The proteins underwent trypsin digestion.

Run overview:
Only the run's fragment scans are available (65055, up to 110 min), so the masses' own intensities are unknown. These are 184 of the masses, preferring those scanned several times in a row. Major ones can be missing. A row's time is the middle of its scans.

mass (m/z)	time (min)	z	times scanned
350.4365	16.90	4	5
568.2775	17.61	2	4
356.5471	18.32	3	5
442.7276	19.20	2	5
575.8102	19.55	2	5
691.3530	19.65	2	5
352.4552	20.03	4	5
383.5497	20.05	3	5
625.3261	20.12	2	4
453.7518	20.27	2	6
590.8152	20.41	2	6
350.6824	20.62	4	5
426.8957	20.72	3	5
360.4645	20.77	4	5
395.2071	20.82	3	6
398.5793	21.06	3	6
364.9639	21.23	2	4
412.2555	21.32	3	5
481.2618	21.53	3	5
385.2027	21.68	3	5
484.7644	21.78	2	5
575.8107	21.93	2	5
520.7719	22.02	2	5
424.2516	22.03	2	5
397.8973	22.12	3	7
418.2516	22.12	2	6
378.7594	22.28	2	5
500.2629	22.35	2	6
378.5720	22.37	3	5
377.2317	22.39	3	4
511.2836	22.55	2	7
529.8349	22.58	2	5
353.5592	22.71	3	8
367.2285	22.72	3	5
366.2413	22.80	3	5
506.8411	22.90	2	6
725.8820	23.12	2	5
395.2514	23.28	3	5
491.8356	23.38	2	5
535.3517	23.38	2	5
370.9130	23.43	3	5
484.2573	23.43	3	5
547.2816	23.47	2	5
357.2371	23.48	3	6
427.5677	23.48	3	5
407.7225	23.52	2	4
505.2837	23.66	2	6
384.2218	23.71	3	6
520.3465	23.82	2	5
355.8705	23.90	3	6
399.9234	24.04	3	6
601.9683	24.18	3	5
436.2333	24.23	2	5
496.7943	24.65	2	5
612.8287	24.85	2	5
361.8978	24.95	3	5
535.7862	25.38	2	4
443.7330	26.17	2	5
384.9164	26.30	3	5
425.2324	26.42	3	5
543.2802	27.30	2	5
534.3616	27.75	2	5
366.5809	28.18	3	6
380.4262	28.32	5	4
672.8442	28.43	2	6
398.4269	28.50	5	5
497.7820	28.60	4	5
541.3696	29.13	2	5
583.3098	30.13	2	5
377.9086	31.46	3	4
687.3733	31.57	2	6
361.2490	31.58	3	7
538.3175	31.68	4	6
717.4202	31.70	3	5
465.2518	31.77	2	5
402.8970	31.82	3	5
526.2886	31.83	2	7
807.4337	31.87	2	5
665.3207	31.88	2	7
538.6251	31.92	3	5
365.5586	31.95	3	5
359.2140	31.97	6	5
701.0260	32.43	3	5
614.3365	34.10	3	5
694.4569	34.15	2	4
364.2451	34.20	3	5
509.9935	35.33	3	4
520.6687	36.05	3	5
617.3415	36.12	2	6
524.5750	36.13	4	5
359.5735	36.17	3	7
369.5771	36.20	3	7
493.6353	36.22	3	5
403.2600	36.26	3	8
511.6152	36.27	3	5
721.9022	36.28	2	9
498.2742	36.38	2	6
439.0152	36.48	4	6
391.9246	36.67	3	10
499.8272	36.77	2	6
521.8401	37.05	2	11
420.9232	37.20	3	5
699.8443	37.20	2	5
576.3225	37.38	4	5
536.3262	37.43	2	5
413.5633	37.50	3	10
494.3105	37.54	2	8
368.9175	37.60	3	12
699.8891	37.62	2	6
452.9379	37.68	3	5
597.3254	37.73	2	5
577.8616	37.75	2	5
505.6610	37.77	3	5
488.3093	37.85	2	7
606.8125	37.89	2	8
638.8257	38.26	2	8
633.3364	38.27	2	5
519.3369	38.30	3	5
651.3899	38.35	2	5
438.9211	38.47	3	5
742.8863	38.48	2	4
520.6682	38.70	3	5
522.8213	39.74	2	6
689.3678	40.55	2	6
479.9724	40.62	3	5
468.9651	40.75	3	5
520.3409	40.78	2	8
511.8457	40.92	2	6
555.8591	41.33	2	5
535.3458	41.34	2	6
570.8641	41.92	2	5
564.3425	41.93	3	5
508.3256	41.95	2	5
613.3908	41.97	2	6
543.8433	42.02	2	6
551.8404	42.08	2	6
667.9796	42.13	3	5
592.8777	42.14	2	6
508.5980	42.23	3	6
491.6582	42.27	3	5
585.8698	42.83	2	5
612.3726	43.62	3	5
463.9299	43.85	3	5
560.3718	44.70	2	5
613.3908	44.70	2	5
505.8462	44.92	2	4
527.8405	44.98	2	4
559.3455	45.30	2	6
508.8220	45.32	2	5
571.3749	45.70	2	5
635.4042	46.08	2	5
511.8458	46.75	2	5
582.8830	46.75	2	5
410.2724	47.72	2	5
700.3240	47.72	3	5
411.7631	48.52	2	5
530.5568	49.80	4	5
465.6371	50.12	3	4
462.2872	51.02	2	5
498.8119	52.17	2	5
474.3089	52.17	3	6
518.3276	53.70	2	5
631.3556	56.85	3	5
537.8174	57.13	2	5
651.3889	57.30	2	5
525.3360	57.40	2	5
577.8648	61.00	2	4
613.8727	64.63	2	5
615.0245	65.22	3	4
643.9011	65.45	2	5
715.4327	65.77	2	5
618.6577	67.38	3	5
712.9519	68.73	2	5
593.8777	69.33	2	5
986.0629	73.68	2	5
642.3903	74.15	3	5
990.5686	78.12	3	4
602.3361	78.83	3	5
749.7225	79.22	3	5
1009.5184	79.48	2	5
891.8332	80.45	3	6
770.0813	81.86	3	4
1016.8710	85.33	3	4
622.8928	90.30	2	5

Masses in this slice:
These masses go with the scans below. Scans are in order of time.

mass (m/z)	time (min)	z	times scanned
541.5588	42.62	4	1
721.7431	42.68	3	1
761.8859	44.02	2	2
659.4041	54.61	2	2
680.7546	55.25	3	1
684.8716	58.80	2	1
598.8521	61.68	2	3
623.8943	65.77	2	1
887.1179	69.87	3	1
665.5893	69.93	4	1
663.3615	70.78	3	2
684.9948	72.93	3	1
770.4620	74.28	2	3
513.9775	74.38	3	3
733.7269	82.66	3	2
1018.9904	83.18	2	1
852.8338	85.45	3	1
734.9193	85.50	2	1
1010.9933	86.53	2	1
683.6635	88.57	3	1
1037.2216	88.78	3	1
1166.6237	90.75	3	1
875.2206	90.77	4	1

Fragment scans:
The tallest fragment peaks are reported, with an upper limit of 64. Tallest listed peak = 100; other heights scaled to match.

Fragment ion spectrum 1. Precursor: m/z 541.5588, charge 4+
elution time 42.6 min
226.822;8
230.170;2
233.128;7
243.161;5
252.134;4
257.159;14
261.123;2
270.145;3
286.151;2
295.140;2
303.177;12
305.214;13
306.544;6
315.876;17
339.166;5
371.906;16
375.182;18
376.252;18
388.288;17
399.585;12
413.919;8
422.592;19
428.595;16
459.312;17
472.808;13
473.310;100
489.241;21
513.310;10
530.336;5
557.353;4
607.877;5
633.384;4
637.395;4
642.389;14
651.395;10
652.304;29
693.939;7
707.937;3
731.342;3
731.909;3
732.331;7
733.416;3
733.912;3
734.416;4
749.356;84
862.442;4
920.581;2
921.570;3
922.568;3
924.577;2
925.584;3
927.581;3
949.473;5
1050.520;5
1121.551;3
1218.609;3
Proposed peptide: (+304.21)-AHK(+304.21)PATSLPYGEQR, 0.99
Annotation:
233.128  internal PY-28
252.134  internal PAT-18
257.159  b2^2+
261.123  internal PY
270.145  internal PAT
286.151  y2-17
303.177  y2
305.214  whole tag
315.876  b3^3+
371.906  b5^3+
375.182  y6^2+
376.252  b1
473.310  b3^2+
489.241  y4
513.310  b2
557.353  b5^2+
607.877  b6^2+
642.389  b7-18^2+
651.395  b7^2+
652.304  y5
707.937  b8^2+
731.342  y6-18
732.331  y6-17
749.356  y6
862.442  y7
949.473  y8
1050.520  y9
1121.551  y10
1218.609  y11

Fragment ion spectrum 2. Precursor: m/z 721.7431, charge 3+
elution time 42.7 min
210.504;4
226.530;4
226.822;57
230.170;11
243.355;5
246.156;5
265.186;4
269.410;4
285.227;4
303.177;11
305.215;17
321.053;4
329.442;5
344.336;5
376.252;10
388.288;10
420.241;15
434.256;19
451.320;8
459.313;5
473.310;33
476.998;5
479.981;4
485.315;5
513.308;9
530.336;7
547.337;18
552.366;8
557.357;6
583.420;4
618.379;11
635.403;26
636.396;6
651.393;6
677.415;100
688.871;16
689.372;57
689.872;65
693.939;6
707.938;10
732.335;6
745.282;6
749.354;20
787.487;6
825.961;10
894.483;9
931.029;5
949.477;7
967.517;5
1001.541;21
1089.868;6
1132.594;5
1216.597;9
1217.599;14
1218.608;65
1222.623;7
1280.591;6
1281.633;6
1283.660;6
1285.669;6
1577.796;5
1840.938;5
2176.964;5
The same neutral mass as scan 1, in a different charge state and at about the same time. Shared peaks include that scan's b3^2+, b5^2+, b7^2+, b8^2+, y2, y6, y8 and y11.
Proposed peptide: (+304.21)-AHK(+304.21)PATSLPYGEQR, 0.99
Annotation:
303.177  y2
305.215  whole tag
376.252  b1
473.310  b3^2+
485.315  a2
513.308  b2
557.357  b5^2+
651.393  b7^2+
707.938  b8^2+
732.335  y6-17
749.354  y6
825.961  y12^2+
894.483  y13^2+
931.029  b12^2+
949.477  y8
1218.608  y11

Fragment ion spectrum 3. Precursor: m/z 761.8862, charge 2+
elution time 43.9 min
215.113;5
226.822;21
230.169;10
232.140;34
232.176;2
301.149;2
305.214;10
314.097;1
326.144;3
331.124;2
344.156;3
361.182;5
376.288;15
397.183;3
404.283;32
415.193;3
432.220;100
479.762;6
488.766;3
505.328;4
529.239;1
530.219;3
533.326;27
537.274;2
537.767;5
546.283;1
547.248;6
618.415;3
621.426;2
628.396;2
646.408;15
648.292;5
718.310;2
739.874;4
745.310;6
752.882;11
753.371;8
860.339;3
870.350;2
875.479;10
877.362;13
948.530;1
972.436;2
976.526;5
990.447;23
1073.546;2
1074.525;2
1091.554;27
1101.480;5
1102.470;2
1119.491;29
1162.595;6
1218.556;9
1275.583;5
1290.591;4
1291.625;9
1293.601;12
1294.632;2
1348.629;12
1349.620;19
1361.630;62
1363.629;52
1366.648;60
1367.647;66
Proposed peptide: (+304.21)-VEIDNTDAEGR, 0.99
Annotation:
215.113  y2-17
232.140  y2
305.214  whole tag
331.124  internal DNT
344.156  y3-17
361.182  y3
376.288  a1
404.283  b1
415.193  y4-17
432.220  y4
505.328  a2
529.239  y5-18
530.219  y5-17
533.326  b2
547.248  y5
618.415  a3
628.396  b3-18
646.408  b3
648.292  y6
745.310  y7-17
752.882  precursor-18^2+
753.371  precursor-17^2+
860.339  y8-17
875.479  b5
877.362  y8
948.530  a6
972.436  y9-18
976.526  b6
990.447  y9
1073.546  b7-18
1074.525  b7-17
1091.554  b7
1101.480  y10-18
1102.470  y10-17
1119.491  y10
1162.595  b8
1291.625  b9

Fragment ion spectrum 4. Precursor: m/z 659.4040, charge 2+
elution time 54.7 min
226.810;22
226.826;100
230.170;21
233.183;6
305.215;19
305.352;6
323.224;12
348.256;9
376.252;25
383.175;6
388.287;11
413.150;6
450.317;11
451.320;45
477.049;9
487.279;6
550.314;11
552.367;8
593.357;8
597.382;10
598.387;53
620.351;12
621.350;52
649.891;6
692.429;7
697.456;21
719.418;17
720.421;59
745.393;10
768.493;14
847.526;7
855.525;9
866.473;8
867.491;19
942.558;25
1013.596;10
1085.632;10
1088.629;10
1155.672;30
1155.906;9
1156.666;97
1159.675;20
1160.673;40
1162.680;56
Proposed peptide: (+304.21)-ASSAVFK(+304.21), 0.99
Annotation:
305.215  whole tag
348.256  a1
376.252  b1
451.320  y1
550.314  b3
593.357  a4
598.387  y2
621.350  b4
692.429  a5
697.456  y3
720.421  b5
768.493  y4
855.525  y5
867.491  b6
942.558  y6

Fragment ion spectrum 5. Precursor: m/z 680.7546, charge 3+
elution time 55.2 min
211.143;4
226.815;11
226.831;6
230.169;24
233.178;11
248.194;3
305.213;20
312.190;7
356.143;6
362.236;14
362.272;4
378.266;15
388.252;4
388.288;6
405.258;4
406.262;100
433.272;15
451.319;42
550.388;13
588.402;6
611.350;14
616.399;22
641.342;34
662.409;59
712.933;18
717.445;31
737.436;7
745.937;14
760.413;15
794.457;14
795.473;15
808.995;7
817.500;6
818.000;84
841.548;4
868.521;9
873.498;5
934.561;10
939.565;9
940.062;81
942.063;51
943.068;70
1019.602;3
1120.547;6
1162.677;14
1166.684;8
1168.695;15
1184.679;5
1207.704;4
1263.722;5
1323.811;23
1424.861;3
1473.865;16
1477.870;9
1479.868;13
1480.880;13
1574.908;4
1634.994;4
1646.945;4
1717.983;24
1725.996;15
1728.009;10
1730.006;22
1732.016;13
Proposed peptide: (+304.21)-TPLTPK(+304.21)DEVK(+304.21), 0.99
Annotation:
211.143  internal PL
305.213  whole tag
312.190  internal PLT
378.266  a1
406.262  b1
451.319  y1
550.388  y2
588.402  a3
616.399  b3
662.409  y6^2+
712.933  y7^2+
717.445  b4
745.937  b8^2+
794.457  y4
795.473  b9^2+
808.995  y9-18^2+
818.000  y9^2+
841.548  internal PLTPK(+304.21)
873.498  internal PK(+304.21)DEV
1323.811  y6
1424.861  y7
1634.994  y9

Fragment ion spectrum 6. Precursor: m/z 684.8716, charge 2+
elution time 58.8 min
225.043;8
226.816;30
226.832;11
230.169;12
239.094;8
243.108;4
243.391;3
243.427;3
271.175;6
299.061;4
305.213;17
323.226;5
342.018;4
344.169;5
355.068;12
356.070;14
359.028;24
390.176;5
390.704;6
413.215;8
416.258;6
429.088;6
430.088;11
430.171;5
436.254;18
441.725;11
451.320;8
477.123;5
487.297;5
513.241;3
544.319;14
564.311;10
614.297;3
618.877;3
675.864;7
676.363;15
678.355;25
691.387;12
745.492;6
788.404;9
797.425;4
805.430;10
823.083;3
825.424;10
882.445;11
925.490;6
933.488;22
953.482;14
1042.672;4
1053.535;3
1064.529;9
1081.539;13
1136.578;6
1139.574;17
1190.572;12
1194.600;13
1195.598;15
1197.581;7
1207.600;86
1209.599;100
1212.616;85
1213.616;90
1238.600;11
Proposed peptide: (+304.21)-MQNFGAQLR, 0.99
Annotation:
271.175  y2-17
305.213  whole tag
390.176  internal QNF
416.258  y3
436.254  b1
487.297  y4
544.319  y5
564.311  b2
675.864  precursor-18^2+
676.363  precursor-17^2+
678.355  b3
691.387  y6
788.404  y7-17
797.425  a4
805.430  y7
825.424  b4
882.445  b5
925.490  a6
933.488  y8
953.482  b6
1081.539  b7

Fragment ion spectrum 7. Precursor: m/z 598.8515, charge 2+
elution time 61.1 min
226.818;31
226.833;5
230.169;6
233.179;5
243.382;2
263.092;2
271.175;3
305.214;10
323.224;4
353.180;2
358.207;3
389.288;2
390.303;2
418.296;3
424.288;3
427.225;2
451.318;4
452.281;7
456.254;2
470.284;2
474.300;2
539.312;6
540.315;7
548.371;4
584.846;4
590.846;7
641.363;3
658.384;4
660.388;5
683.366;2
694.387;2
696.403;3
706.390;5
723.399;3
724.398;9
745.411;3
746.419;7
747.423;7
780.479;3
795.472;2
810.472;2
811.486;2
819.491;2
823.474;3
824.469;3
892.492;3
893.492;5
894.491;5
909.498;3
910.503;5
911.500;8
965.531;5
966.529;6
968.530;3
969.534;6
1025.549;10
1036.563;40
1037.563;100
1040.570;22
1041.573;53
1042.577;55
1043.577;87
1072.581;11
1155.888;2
Proposed peptide: (+304.21)-FSPSVSLR, 0.90
Annotation:
271.175  y2-17
305.214  whole tag
358.207  y3-17
424.288  a1
452.281  b1
474.300  y4
539.312  b2
641.363  y6-17
658.384  y6
723.399  b4
745.411  y7
909.498  b6

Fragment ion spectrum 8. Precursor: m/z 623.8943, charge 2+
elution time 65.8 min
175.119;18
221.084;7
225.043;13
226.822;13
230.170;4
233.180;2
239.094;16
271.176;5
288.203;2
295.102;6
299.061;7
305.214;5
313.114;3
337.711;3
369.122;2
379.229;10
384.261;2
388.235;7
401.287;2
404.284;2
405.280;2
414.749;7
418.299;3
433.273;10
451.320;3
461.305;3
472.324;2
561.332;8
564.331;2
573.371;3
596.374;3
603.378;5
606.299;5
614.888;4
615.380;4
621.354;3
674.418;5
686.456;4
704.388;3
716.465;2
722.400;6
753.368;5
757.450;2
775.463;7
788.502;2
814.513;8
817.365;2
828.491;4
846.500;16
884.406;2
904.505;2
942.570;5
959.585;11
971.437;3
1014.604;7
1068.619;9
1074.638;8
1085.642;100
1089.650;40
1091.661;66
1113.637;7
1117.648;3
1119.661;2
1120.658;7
Proposed peptide: (+304.21)-QQLTALIR, 0.99
Annotation:
175.119  y1
271.176  y2-17
288.203  y2
305.214  whole tag
384.261  y3-17
401.287  y3
405.280  a1
433.273  b1
472.324  y4
561.332  b2
573.371  y5
614.888  precursor-18^2+
615.380  precursor-17^2+
674.418  b3
686.456  y6
757.450  b4-18
775.463  b4
814.513  y7
828.491  b5-18
846.500  b5
959.585  b6

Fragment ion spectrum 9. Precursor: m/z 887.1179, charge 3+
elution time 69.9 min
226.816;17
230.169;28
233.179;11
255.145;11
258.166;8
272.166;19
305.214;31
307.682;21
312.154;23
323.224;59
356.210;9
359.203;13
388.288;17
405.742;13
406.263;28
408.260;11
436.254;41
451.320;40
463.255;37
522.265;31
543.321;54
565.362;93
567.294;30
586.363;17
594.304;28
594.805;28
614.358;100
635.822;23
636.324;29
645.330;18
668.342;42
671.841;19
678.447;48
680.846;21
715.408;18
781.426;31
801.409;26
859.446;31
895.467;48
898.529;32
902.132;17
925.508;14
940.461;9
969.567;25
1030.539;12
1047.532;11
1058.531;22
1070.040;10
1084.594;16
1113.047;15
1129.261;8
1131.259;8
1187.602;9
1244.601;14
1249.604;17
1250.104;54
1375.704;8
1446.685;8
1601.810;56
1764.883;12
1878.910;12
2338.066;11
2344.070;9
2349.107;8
Proposed peptide: (+304.21)-MMTLNYPEEK(+304.21)YEYSPR, 0.99
Annotation:
255.145  y2-17
305.214  whole tag
359.203  y3
408.260  a1
436.254  b1
522.265  y4
567.294  b2
668.342  b3
781.426  b4
801.409  y10^2+
895.467  b5
1030.539  a6
1058.531  b6
1375.704  y8
1601.810  y10
1764.883  y11
1878.910  y12

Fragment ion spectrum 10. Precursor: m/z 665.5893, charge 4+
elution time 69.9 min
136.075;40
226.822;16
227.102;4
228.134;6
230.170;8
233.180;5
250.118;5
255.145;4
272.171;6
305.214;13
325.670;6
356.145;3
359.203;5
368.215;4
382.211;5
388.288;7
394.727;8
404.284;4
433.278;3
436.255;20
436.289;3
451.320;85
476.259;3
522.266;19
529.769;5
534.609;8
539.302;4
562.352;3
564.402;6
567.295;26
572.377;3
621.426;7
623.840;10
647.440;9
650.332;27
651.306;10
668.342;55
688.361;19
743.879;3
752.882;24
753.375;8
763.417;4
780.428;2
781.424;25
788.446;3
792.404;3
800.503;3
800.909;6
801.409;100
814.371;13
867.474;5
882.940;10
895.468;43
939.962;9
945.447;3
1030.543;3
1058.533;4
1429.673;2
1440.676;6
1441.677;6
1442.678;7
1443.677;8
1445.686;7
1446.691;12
Same neutral mass as scan 9, in a different charge state and at about the same time. Shared peaks include that scan's b2, b3, b4, b5, b6, y3, y4 and y10^2+.
Proposed peptide: (+304.21)-MMTLNYPEEK(+304.21)YEYSPR, 0.99
Annotation:
136.075  imm. Y
227.102  internal PE
228.134  internal LN
255.145  y2-17
272.171  y2
305.214  whole tag
356.145  internal PEE
359.203  y3
436.255  b1
522.266  y4
534.609  y10^3+
539.302  a2
562.352  internal EK(+304.21)
567.295  b2
623.840  y7^2+
650.332  b3-18
651.306  y5
668.342  b3
688.361  y8^2+
743.879  y9-18^2+
752.882  y9^2+
763.417  b4-18
781.424  b4
788.446  internal PEEK(+304.21)
792.404  y10-18^2+
801.409  y10^2+
814.371  y6
867.474  a5
882.940  y11^2+
895.468  b5
939.962  y12^2+
1030.543  a6
1058.533  b6

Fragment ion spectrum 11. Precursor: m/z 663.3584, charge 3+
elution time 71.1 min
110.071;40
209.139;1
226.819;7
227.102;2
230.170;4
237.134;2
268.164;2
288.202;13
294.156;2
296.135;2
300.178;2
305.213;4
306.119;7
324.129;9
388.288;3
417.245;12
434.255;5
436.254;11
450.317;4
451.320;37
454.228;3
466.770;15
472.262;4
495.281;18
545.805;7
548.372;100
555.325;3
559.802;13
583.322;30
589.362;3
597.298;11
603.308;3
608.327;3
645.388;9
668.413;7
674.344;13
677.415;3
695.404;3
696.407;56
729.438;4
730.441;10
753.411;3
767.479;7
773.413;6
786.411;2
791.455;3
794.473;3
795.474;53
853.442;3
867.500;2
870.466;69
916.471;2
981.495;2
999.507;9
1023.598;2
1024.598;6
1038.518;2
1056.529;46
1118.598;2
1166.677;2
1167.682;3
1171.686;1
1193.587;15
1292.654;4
Proposed peptide: (+304.21)-MFLVHGEPVAADELR, 0.99
Annotation:
110.071  imm. H
209.139  internal VH-28
227.102  internal EP
237.134  internal VH
268.164  internal PVA
288.202  y2
294.156  internal VHG
305.213  whole tag
306.119  internal HGE-18
324.129  internal HGE
417.245  y3
436.254  b1
454.228  internal PVAAD
466.770  b5^2+
495.281  b6^2+
555.325  a2
559.802  b7^2+
583.322  b2
597.298  y11^2+
603.308  y5
608.327  b8^2+
668.413  a3
674.344  y6
696.407  b3
767.479  a4
773.413  y7
786.411  b12^2+
795.474  b4
853.442  y8-17
870.466  y8
981.495  y9-18
999.507  y9
1038.518  y10-18
1056.529  y10
1118.598  b7
1193.587  y11
1292.654  y12

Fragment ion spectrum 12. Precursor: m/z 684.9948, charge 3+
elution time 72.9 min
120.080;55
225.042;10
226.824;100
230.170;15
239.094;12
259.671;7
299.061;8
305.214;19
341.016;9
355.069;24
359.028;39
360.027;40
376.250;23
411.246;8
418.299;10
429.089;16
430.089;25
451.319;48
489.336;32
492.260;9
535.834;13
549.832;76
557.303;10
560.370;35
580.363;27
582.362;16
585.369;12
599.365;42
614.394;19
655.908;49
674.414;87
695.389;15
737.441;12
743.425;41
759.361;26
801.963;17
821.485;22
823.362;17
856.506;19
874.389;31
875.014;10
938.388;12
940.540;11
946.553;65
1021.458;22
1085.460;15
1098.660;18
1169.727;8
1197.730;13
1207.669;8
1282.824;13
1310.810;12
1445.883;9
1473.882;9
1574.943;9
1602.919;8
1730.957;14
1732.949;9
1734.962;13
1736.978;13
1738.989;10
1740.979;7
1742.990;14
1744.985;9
Proposed peptide: (+304.21)-ALANFM(+15.99)FDSDEAM(+15.99)VR, 0.99
Annotation:
120.080  imm. F
305.214  whole tag
376.250  b1
489.336  b2
492.260  y4
557.303  y5-64
560.370  b3
674.414  b4
759.361  y7-64
821.485  b5
823.362  y7
874.389  y8-64
938.388  y8
1021.458  y9-64
1085.460  y9
Probably mixed in: (+304.21)-GRLPQLEVIYEK(+304.21), 3+, precursor 685.08. Ions: y1 451.319, y2 580.363, y3 743.425, y4 856.506, b7 1098.660, b8 1197.730, b9 1310.810, b10 1473.882, b11 1602.919

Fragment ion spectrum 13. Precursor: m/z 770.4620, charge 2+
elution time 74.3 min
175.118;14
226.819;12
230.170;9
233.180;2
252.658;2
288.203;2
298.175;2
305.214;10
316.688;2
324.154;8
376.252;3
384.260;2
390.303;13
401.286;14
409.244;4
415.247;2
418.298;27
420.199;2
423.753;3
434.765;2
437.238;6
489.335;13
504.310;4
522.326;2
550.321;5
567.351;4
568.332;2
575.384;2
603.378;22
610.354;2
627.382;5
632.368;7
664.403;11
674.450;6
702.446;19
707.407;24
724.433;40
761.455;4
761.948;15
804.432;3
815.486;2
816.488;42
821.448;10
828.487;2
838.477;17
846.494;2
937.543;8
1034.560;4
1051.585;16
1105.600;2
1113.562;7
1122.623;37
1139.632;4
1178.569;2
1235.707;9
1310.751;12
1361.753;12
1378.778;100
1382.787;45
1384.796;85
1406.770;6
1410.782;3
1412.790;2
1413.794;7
Proposed peptide: (+304.21)-LANVNPPELLR, 0.99
Annotation:
175.118  y1
288.203  y2
305.214  whole tag
324.154  internal PPE
384.260  y3-17
390.303  a1
401.286  y3
418.298  b1
437.238  internal PPEL
489.335  b2
550.321  internal PPELL
575.384  a3
603.378  b3
610.354  y5-17
627.382  y5
674.450  a4
702.446  b4
707.407  y6-17
724.433  y6
761.455  precursor-18^2+
761.948  precursor-17^2+
816.488  b5
821.448  y7-17
838.477  y7
937.543  y8
1034.560  y9-17
1051.585  y9
1105.600  y10-17
1122.623  y10
1139.632  b8
Probably mixed in: (+304.21)-AQQLTLTAPEM(+15.99)TALVGGMR, 3+, precursor 770.08. Ions: y4 420.199, b2 504.310, b3 632.368, y8 804.432, b5 846.494

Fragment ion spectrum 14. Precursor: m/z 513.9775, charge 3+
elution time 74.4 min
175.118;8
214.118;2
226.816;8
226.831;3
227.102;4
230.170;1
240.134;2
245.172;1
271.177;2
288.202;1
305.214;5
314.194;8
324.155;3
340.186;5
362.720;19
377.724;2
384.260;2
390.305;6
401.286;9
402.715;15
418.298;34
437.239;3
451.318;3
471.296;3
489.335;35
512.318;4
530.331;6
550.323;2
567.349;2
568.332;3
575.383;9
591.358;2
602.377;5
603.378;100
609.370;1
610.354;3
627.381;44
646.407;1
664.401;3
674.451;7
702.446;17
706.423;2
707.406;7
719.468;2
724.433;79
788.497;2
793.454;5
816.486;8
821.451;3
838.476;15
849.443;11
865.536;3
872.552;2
The same neutral mass as scan 13, at another charge and at about the same time. Shared peaks include that scan's b4, b5, y1, y2, y3, y5, y6 and y7.
Proposed peptide: (+304.21)-LANVNPPELLR, 0.99
Annotation:
175.118  y1
214.118  internal NV
227.102  internal PE
271.177  y2-17
288.202  y2
305.214  whole tag
314.194  y5^2+
324.155  internal PPE
340.186  internal PEL
362.720  y6^2+
384.260  y3-17
390.305  a1
401.286  y3
418.298  b1
437.239  internal PPEL
489.335  b2
512.318  y4-18
530.331  y4
550.323  internal PPELL
575.383  a3
603.378  b3
609.370  y5-18
610.354  y5-17
627.381  y5
674.451  a4
702.446  b4
706.423  y6-18
707.406  y6-17
724.433  y6
788.497  a5
816.486  b5
821.451  y7-17
838.476  y7

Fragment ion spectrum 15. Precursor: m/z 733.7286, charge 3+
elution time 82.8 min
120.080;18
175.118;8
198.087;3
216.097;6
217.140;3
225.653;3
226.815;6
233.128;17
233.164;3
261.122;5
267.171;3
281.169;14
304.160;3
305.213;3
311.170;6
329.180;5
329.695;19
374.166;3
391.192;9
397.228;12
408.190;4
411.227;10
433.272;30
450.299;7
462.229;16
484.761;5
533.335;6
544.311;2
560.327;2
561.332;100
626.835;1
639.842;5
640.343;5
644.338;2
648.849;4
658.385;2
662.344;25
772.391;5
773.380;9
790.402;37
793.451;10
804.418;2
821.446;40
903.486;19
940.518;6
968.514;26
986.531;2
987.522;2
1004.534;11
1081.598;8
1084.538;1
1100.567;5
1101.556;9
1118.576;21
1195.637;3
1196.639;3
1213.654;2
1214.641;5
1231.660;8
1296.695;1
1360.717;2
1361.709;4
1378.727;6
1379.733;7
Proposed peptide: (+304.21)-QQPYFLNTLQTVASER, 0.99
Annotation:
120.080  imm. F
175.118  y1
198.087  internal NT-18
216.097  internal NT
233.128  internal PY-28
261.122  internal PY
304.160  y2
305.213  whole tag
311.170  internal LNT-18
329.180  internal LNT
374.166  y3-17
391.192  y3
408.190  internal PYF
433.272  b1
462.229  y4
533.335  a2
561.332  b2
644.338  y6-18
658.385  b3
662.344  y6
772.391  y7-18
773.380  y7-17
790.402  y7
793.451  a4
804.418  b4-17
821.446  b4
903.486  y8
940.518  a5
968.514  b5
986.531  y9-18
1004.534  y9
1081.598  b6
1100.567  y10-18
1101.556  y10-17
1118.576  y10
1195.637  b7
1196.639  b7 iso1
1213.654  y11-18
1214.641  y11-17
1231.660  y11
1296.695  b8
1360.717  y12-18
1361.709  y12-17
1378.727  y12
1379.733  y12 iso1

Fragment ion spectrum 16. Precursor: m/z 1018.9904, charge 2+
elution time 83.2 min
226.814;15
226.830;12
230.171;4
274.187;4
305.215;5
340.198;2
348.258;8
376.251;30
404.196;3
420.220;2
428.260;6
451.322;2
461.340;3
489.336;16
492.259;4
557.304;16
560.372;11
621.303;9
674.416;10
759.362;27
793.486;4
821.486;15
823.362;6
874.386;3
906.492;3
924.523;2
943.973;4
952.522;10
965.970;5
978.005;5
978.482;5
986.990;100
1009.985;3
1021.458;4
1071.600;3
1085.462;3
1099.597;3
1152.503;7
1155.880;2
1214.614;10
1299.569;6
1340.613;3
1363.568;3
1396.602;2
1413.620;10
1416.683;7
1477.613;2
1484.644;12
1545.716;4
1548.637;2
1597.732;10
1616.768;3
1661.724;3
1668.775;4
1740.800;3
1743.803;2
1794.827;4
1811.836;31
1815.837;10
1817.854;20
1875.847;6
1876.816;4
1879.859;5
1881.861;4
Relative to scan 12, the neutral mass is about 16.00 Da lighter. The peaks in common include scan 12's b1, b2, b3, b4, b5, y4, y7 and y9.
Proposed peptide: (+304.21)-ALANFMFDSDEAM(+15.99)VR, 0.99
Annotation:
274.187  y2
305.215  whole tag
348.258  a1
376.251  b1
404.196  y3-17
428.260  y4-64
461.340  a2
489.336  b2
492.259  y4
557.304  y5-64
560.372  b3
621.303  y5
674.416  b4
759.362  y7-64
793.486  a5
821.486  b5
823.362  y7
874.386  y8-64
952.522  b6
986.990  precursor-64^2+
1009.985  precursor-18^2+
1021.458  y9-64
1071.600  a7
1085.462  y9
1099.597  b7
1152.503  y10-64
1214.614  b8
1299.569  y11-64
1363.568  y11
1413.620  y12-64
1416.683  b10
1477.613  y12
1484.644  y13-64
1545.716  b11
1548.637  y13
1597.732  y14-64
1616.768  b12
1661.724  y14

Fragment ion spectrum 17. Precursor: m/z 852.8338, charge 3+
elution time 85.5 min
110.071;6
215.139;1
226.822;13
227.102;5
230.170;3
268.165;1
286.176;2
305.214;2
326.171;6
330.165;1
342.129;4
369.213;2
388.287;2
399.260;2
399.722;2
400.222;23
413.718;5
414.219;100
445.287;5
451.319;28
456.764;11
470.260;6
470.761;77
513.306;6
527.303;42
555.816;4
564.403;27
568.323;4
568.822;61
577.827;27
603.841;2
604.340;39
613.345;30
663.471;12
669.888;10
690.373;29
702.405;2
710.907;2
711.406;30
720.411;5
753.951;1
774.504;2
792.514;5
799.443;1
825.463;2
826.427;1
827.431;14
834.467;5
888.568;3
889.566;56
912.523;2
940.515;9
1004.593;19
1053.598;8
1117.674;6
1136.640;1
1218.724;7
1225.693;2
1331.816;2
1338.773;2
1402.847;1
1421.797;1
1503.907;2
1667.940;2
Proposed peptide: (+304.21)-VNGDHLITALTIDPEVLK(+304.21), 0.99
Annotation:
110.071  imm. H
215.139  internal IT
227.102  internal PE
268.165  internal ITA-18
286.176  internal ITA
305.214  whole tag
326.171  internal IDP
330.165  internal TID
342.129  internal DPE
399.260  internal LITA
414.219  b5^2+
445.287  y5^2+
451.319  y1
470.761  b6^2+
527.303  b7^2+
564.403  y2
568.822  b8-18^2+
577.827  b8^2+
604.340  b9-18^2+
613.345  b9^2+
663.471  y3
669.888  b10^2+
690.373  b4
711.406  b11-18^2+
720.411  b11^2+
774.504  y4-18
792.514  y4
825.463  b13-18^2+
827.431  b5
834.467  b13^2+
889.566  y5
912.523  a6
940.515  b6
1004.593  y6
1053.598  b7
1117.674  y7
1136.640  b8-18
1218.724  y8
1225.693  b9
1331.816  y9
1338.773  b10
1402.847  y10
1421.797  b11-18
1667.940  b13

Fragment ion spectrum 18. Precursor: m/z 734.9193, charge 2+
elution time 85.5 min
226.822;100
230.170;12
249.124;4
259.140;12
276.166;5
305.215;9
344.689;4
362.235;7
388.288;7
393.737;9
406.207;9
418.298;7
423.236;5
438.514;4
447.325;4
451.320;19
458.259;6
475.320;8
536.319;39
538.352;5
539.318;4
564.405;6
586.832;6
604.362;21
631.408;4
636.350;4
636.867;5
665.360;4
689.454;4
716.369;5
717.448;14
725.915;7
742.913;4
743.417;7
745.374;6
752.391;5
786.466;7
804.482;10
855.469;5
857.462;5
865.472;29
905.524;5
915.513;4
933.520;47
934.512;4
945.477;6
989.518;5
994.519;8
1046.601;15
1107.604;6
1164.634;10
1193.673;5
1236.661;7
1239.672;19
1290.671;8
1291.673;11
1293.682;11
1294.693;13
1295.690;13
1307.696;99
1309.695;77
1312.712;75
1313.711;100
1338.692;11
Proposed peptide: (+304.21)-GLELSELFTR, 0.99
Annotation:
259.140  y2-17
276.166  y2
305.215  whole tag
362.235  b1
406.207  y3-17
423.236  y3
447.325  a2
475.320  b2
536.319  y4
604.362  b3
665.360  y5
689.454  a4
717.448  b4
725.915  precursor-18^2+
752.391  y6
786.466  b5-18
804.482  b5
865.472  y7
905.524  a6
915.513  b6-18
933.520  b6
994.519  y8
1046.601  b7
1107.604  y9
1193.673  b8

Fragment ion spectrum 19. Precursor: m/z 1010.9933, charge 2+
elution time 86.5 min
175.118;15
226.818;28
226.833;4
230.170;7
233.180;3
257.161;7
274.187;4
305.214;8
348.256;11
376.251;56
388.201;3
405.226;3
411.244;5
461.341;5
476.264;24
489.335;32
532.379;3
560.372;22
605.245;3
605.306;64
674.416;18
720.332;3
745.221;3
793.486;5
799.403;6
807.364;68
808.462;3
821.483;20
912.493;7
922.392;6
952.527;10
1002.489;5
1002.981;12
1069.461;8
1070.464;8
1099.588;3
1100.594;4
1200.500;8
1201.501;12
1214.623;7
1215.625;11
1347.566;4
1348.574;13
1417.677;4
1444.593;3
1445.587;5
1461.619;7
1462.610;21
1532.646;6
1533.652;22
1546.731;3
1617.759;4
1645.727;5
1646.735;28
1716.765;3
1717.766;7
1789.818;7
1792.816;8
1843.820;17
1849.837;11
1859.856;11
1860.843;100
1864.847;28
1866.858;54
Compared with scan 16, the neutral mass is about 15.99 Da lighter. Shared peaks include scan 16's b2, b3, b4, b5, b6, b7, b8 and y2. Moved by the same mass: scan 16's y4 to 476.264, y5 to 605.306, y7 to 807.364, y9 to 1069.461, y11 to 1347.566.
Proposed peptide: (+304.21)-ALANFMFDSDEAMVR, 0.99
Annotation:
175.118  y1
257.161  y2-17
274.187  y2
305.214  whole tag
348.256  a1
376.251  b1
388.201  y3-17
405.226  y3
461.341  a2
476.264  y4
489.335  b2
532.379  a3
560.372  b3
605.306  y5
674.416  b4
720.332  y6
793.486  a5
807.364  y7
821.483  b5
922.392  y8
952.527  b6
1069.461  y9
1070.464  y9 iso1
1099.588  b7
1100.594  b7 iso1
1200.500  y10
1214.623  b8
1347.566  y11
1444.593  y12-17
1445.587  y12-17 iso1
1461.619  y12
1532.646  y13
1645.727  y14

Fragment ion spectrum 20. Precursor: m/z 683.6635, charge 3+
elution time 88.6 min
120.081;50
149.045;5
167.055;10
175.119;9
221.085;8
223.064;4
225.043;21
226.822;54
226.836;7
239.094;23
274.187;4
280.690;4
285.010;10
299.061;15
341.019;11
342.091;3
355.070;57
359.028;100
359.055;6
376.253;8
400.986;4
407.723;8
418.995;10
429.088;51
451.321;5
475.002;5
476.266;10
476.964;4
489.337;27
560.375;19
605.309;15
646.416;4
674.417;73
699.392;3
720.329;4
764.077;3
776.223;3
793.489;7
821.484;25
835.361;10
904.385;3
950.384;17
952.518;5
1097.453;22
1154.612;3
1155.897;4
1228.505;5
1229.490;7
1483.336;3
Relative to scan 19, this peptide measures about 28.00 Da heavier. The peaks in common include scan 19's b4, b5, b6, y1, y2, y4, y5 and y6. Moved by the same mass: that scan's y7 to 835.361, y8 to 950.384, y9 to 1097.453, y10 to 1228.505.
Proposed peptide: (+304.21)-ALANFMFDS(+27.99)DEAMVR, 0.90
Annotation:
120.081  imm. F
175.119  y1
274.187  y2
376.253  b1
476.266  y4
489.337  b2
560.375  b3
605.309  y5
674.417  b4
720.329  y6
793.489  a5
821.484  b5
835.361  y7
950.384  y8
952.518  b6
1097.453  y9
1228.505  y10

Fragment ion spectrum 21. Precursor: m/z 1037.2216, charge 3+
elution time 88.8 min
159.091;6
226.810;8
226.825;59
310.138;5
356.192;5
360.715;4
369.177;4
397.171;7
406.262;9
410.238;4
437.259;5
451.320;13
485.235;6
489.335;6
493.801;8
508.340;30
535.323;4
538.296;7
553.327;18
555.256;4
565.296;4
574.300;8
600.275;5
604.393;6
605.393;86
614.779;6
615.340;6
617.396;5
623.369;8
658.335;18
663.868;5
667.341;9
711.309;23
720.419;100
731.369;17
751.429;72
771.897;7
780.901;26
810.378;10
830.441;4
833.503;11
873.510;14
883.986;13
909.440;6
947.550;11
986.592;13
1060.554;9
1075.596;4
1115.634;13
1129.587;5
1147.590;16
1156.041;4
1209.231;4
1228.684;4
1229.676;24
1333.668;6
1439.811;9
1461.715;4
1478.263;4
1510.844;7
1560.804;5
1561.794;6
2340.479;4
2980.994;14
Proposed peptide: (+304.21)-TFPTPPDSWQVVFVEQNLPDGK(+304.21), 0.99
Annotation:
159.091  imm. W
310.138  internal PPD
356.192  internal QNL
360.715  y4^2+
397.171  internal PPDS
406.262  b1
451.320  y1
485.235  internal EQNL
508.340  y2
535.323  b2-18
538.296  y7^2+
553.327  b2
623.369  y3
711.309  internal PPDSWQ
720.419  y4
751.429  b4
833.503  y5
947.550  y6
1060.554  b7
1075.596  y7
1129.587  b8-18
1147.590  b8
1333.668  b9
1461.715  b10
1560.804  b11
1561.794  b11 iso1

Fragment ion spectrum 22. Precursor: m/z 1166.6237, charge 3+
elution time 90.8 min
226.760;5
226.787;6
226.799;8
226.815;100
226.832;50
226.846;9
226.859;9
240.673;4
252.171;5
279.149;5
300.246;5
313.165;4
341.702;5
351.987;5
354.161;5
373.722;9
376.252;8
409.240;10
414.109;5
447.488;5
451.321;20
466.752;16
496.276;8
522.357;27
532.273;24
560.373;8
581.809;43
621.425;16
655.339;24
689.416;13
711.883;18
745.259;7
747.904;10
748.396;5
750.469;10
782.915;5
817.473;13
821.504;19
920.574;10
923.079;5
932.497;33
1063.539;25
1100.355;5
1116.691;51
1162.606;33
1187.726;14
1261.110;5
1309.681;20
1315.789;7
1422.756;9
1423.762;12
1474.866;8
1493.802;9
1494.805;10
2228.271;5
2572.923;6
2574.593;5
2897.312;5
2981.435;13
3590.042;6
Proposed peptide: (+304.21)-AALEGADMVFIAAGMGGGTGTGAAPVVAEVAK(+304.21), 0.99
Annotation:
376.252  b1
451.321  y1
496.276  internal PVVAE
522.357  y2
560.373  b3
621.425  y3
689.416  b4
750.469  y4
817.473  b6
821.504  y5
920.574  y6
932.497  b7
1063.539  b8
1116.691  y8
1162.606  b9
1187.726  y9
1309.681  b10
1315.789  y11
1422.756  b11
1423.762  b11 iso1
1493.802  b12
1494.805  b12 iso1

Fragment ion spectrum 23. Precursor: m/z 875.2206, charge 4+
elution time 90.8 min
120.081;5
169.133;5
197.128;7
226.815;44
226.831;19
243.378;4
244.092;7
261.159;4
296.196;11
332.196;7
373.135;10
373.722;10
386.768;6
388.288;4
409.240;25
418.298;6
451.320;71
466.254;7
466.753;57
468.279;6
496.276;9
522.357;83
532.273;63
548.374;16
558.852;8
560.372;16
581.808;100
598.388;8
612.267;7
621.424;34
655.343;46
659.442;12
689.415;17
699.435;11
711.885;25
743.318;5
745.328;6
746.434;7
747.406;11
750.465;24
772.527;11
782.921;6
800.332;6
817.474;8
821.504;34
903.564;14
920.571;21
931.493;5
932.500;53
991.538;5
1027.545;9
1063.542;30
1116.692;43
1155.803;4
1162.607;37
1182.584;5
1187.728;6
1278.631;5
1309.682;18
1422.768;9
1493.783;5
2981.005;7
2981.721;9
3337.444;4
Same neutral mass as scan 22, in a different charge state and at about the same time. Shared peaks include scan 22's y1, y2, y3, y4, y5, y6, y8 and y9.
Proposed peptide: (+304.21)-AALEGADMVFIAAGMGGGTGTGAAPVVAEVAK(+304.21), 0.99
Annotation:
120.081  imm. F
169.133  internal PV-28
197.128  internal PV
244.092  internal GAD
261.159  internal FI
296.196  internal PVV
332.196  internal FIA
373.135  internal EGAD
451.320  y1
496.276  internal PVVAE
522.357  y2
558.852  y8^2+
560.372  b3
621.424  y3
689.415  b4
746.434  b5
750.465  y4
817.474  b6
821.504  y5
920.571  y6
932.500  b7
1063.542  b8
1116.692  y8
1162.607  b9
1187.728  y9
1309.682  b10
1422.768  b11
1493.783  b12

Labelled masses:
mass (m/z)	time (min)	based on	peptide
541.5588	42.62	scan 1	(+304.21)-AHK(+304.21)PATSLPYGEQR
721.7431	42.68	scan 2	(+304.21)-AHK(+304.21)PATSLPYGEQR
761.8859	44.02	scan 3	(+304.21)-VEIDNTDAEGR
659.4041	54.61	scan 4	(+304.21)-ASSAVFK(+304.21)
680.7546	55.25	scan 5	(+304.21)-TPLTPK(+304.21)DEVK(+304.21)
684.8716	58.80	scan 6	(+304.21)-MQNFGAQLR
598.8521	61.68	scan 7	(+304.21)-FSPSVSLR
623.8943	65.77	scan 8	(+304.21)-QQLTALIR
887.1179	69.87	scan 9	(+304.21)-MMTLNYPEEK(+304.21)YEYSPR
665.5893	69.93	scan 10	(+304.21)-MMTLNYPEEK(+304.21)YEYSPR
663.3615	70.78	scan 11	(+304.21)-MFLVHGEPVAADELR
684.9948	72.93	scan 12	(+304.21)-ALANFM(+15.99)FDSDEAM(+15.99)VR
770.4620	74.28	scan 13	(+304.21)-LANVNPPELLR
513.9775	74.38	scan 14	(+304.21)-LANVNPPELLR
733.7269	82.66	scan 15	(+304.21)-QQPYFLNTLQTVASER
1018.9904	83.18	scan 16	(+304.21)-ALANFMFDSDEAM(+15.99)VR
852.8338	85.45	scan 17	(+304.21)-VNGDHLITALTIDPEVLK(+304.21)
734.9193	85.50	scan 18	(+304.21)-GLELSELFTR
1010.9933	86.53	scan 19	(+304.21)-ALANFMFDSDEAMVR
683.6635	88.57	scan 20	(+304.21)-ALANFMFDS(+27.99)DEAMVR
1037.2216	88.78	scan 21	(+304.21)-TFPTPPDSWQVVFVEQNLPDGK(+304.21)
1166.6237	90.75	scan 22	(+304.21)-AALEGADMVFIAAGMGGGTGTGAAPVVAEVAK(+304.21)
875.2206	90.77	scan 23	(+304.21)-AALEGADMVFIAAGMGGGTGTGAAPVVAEVAK(+304.21)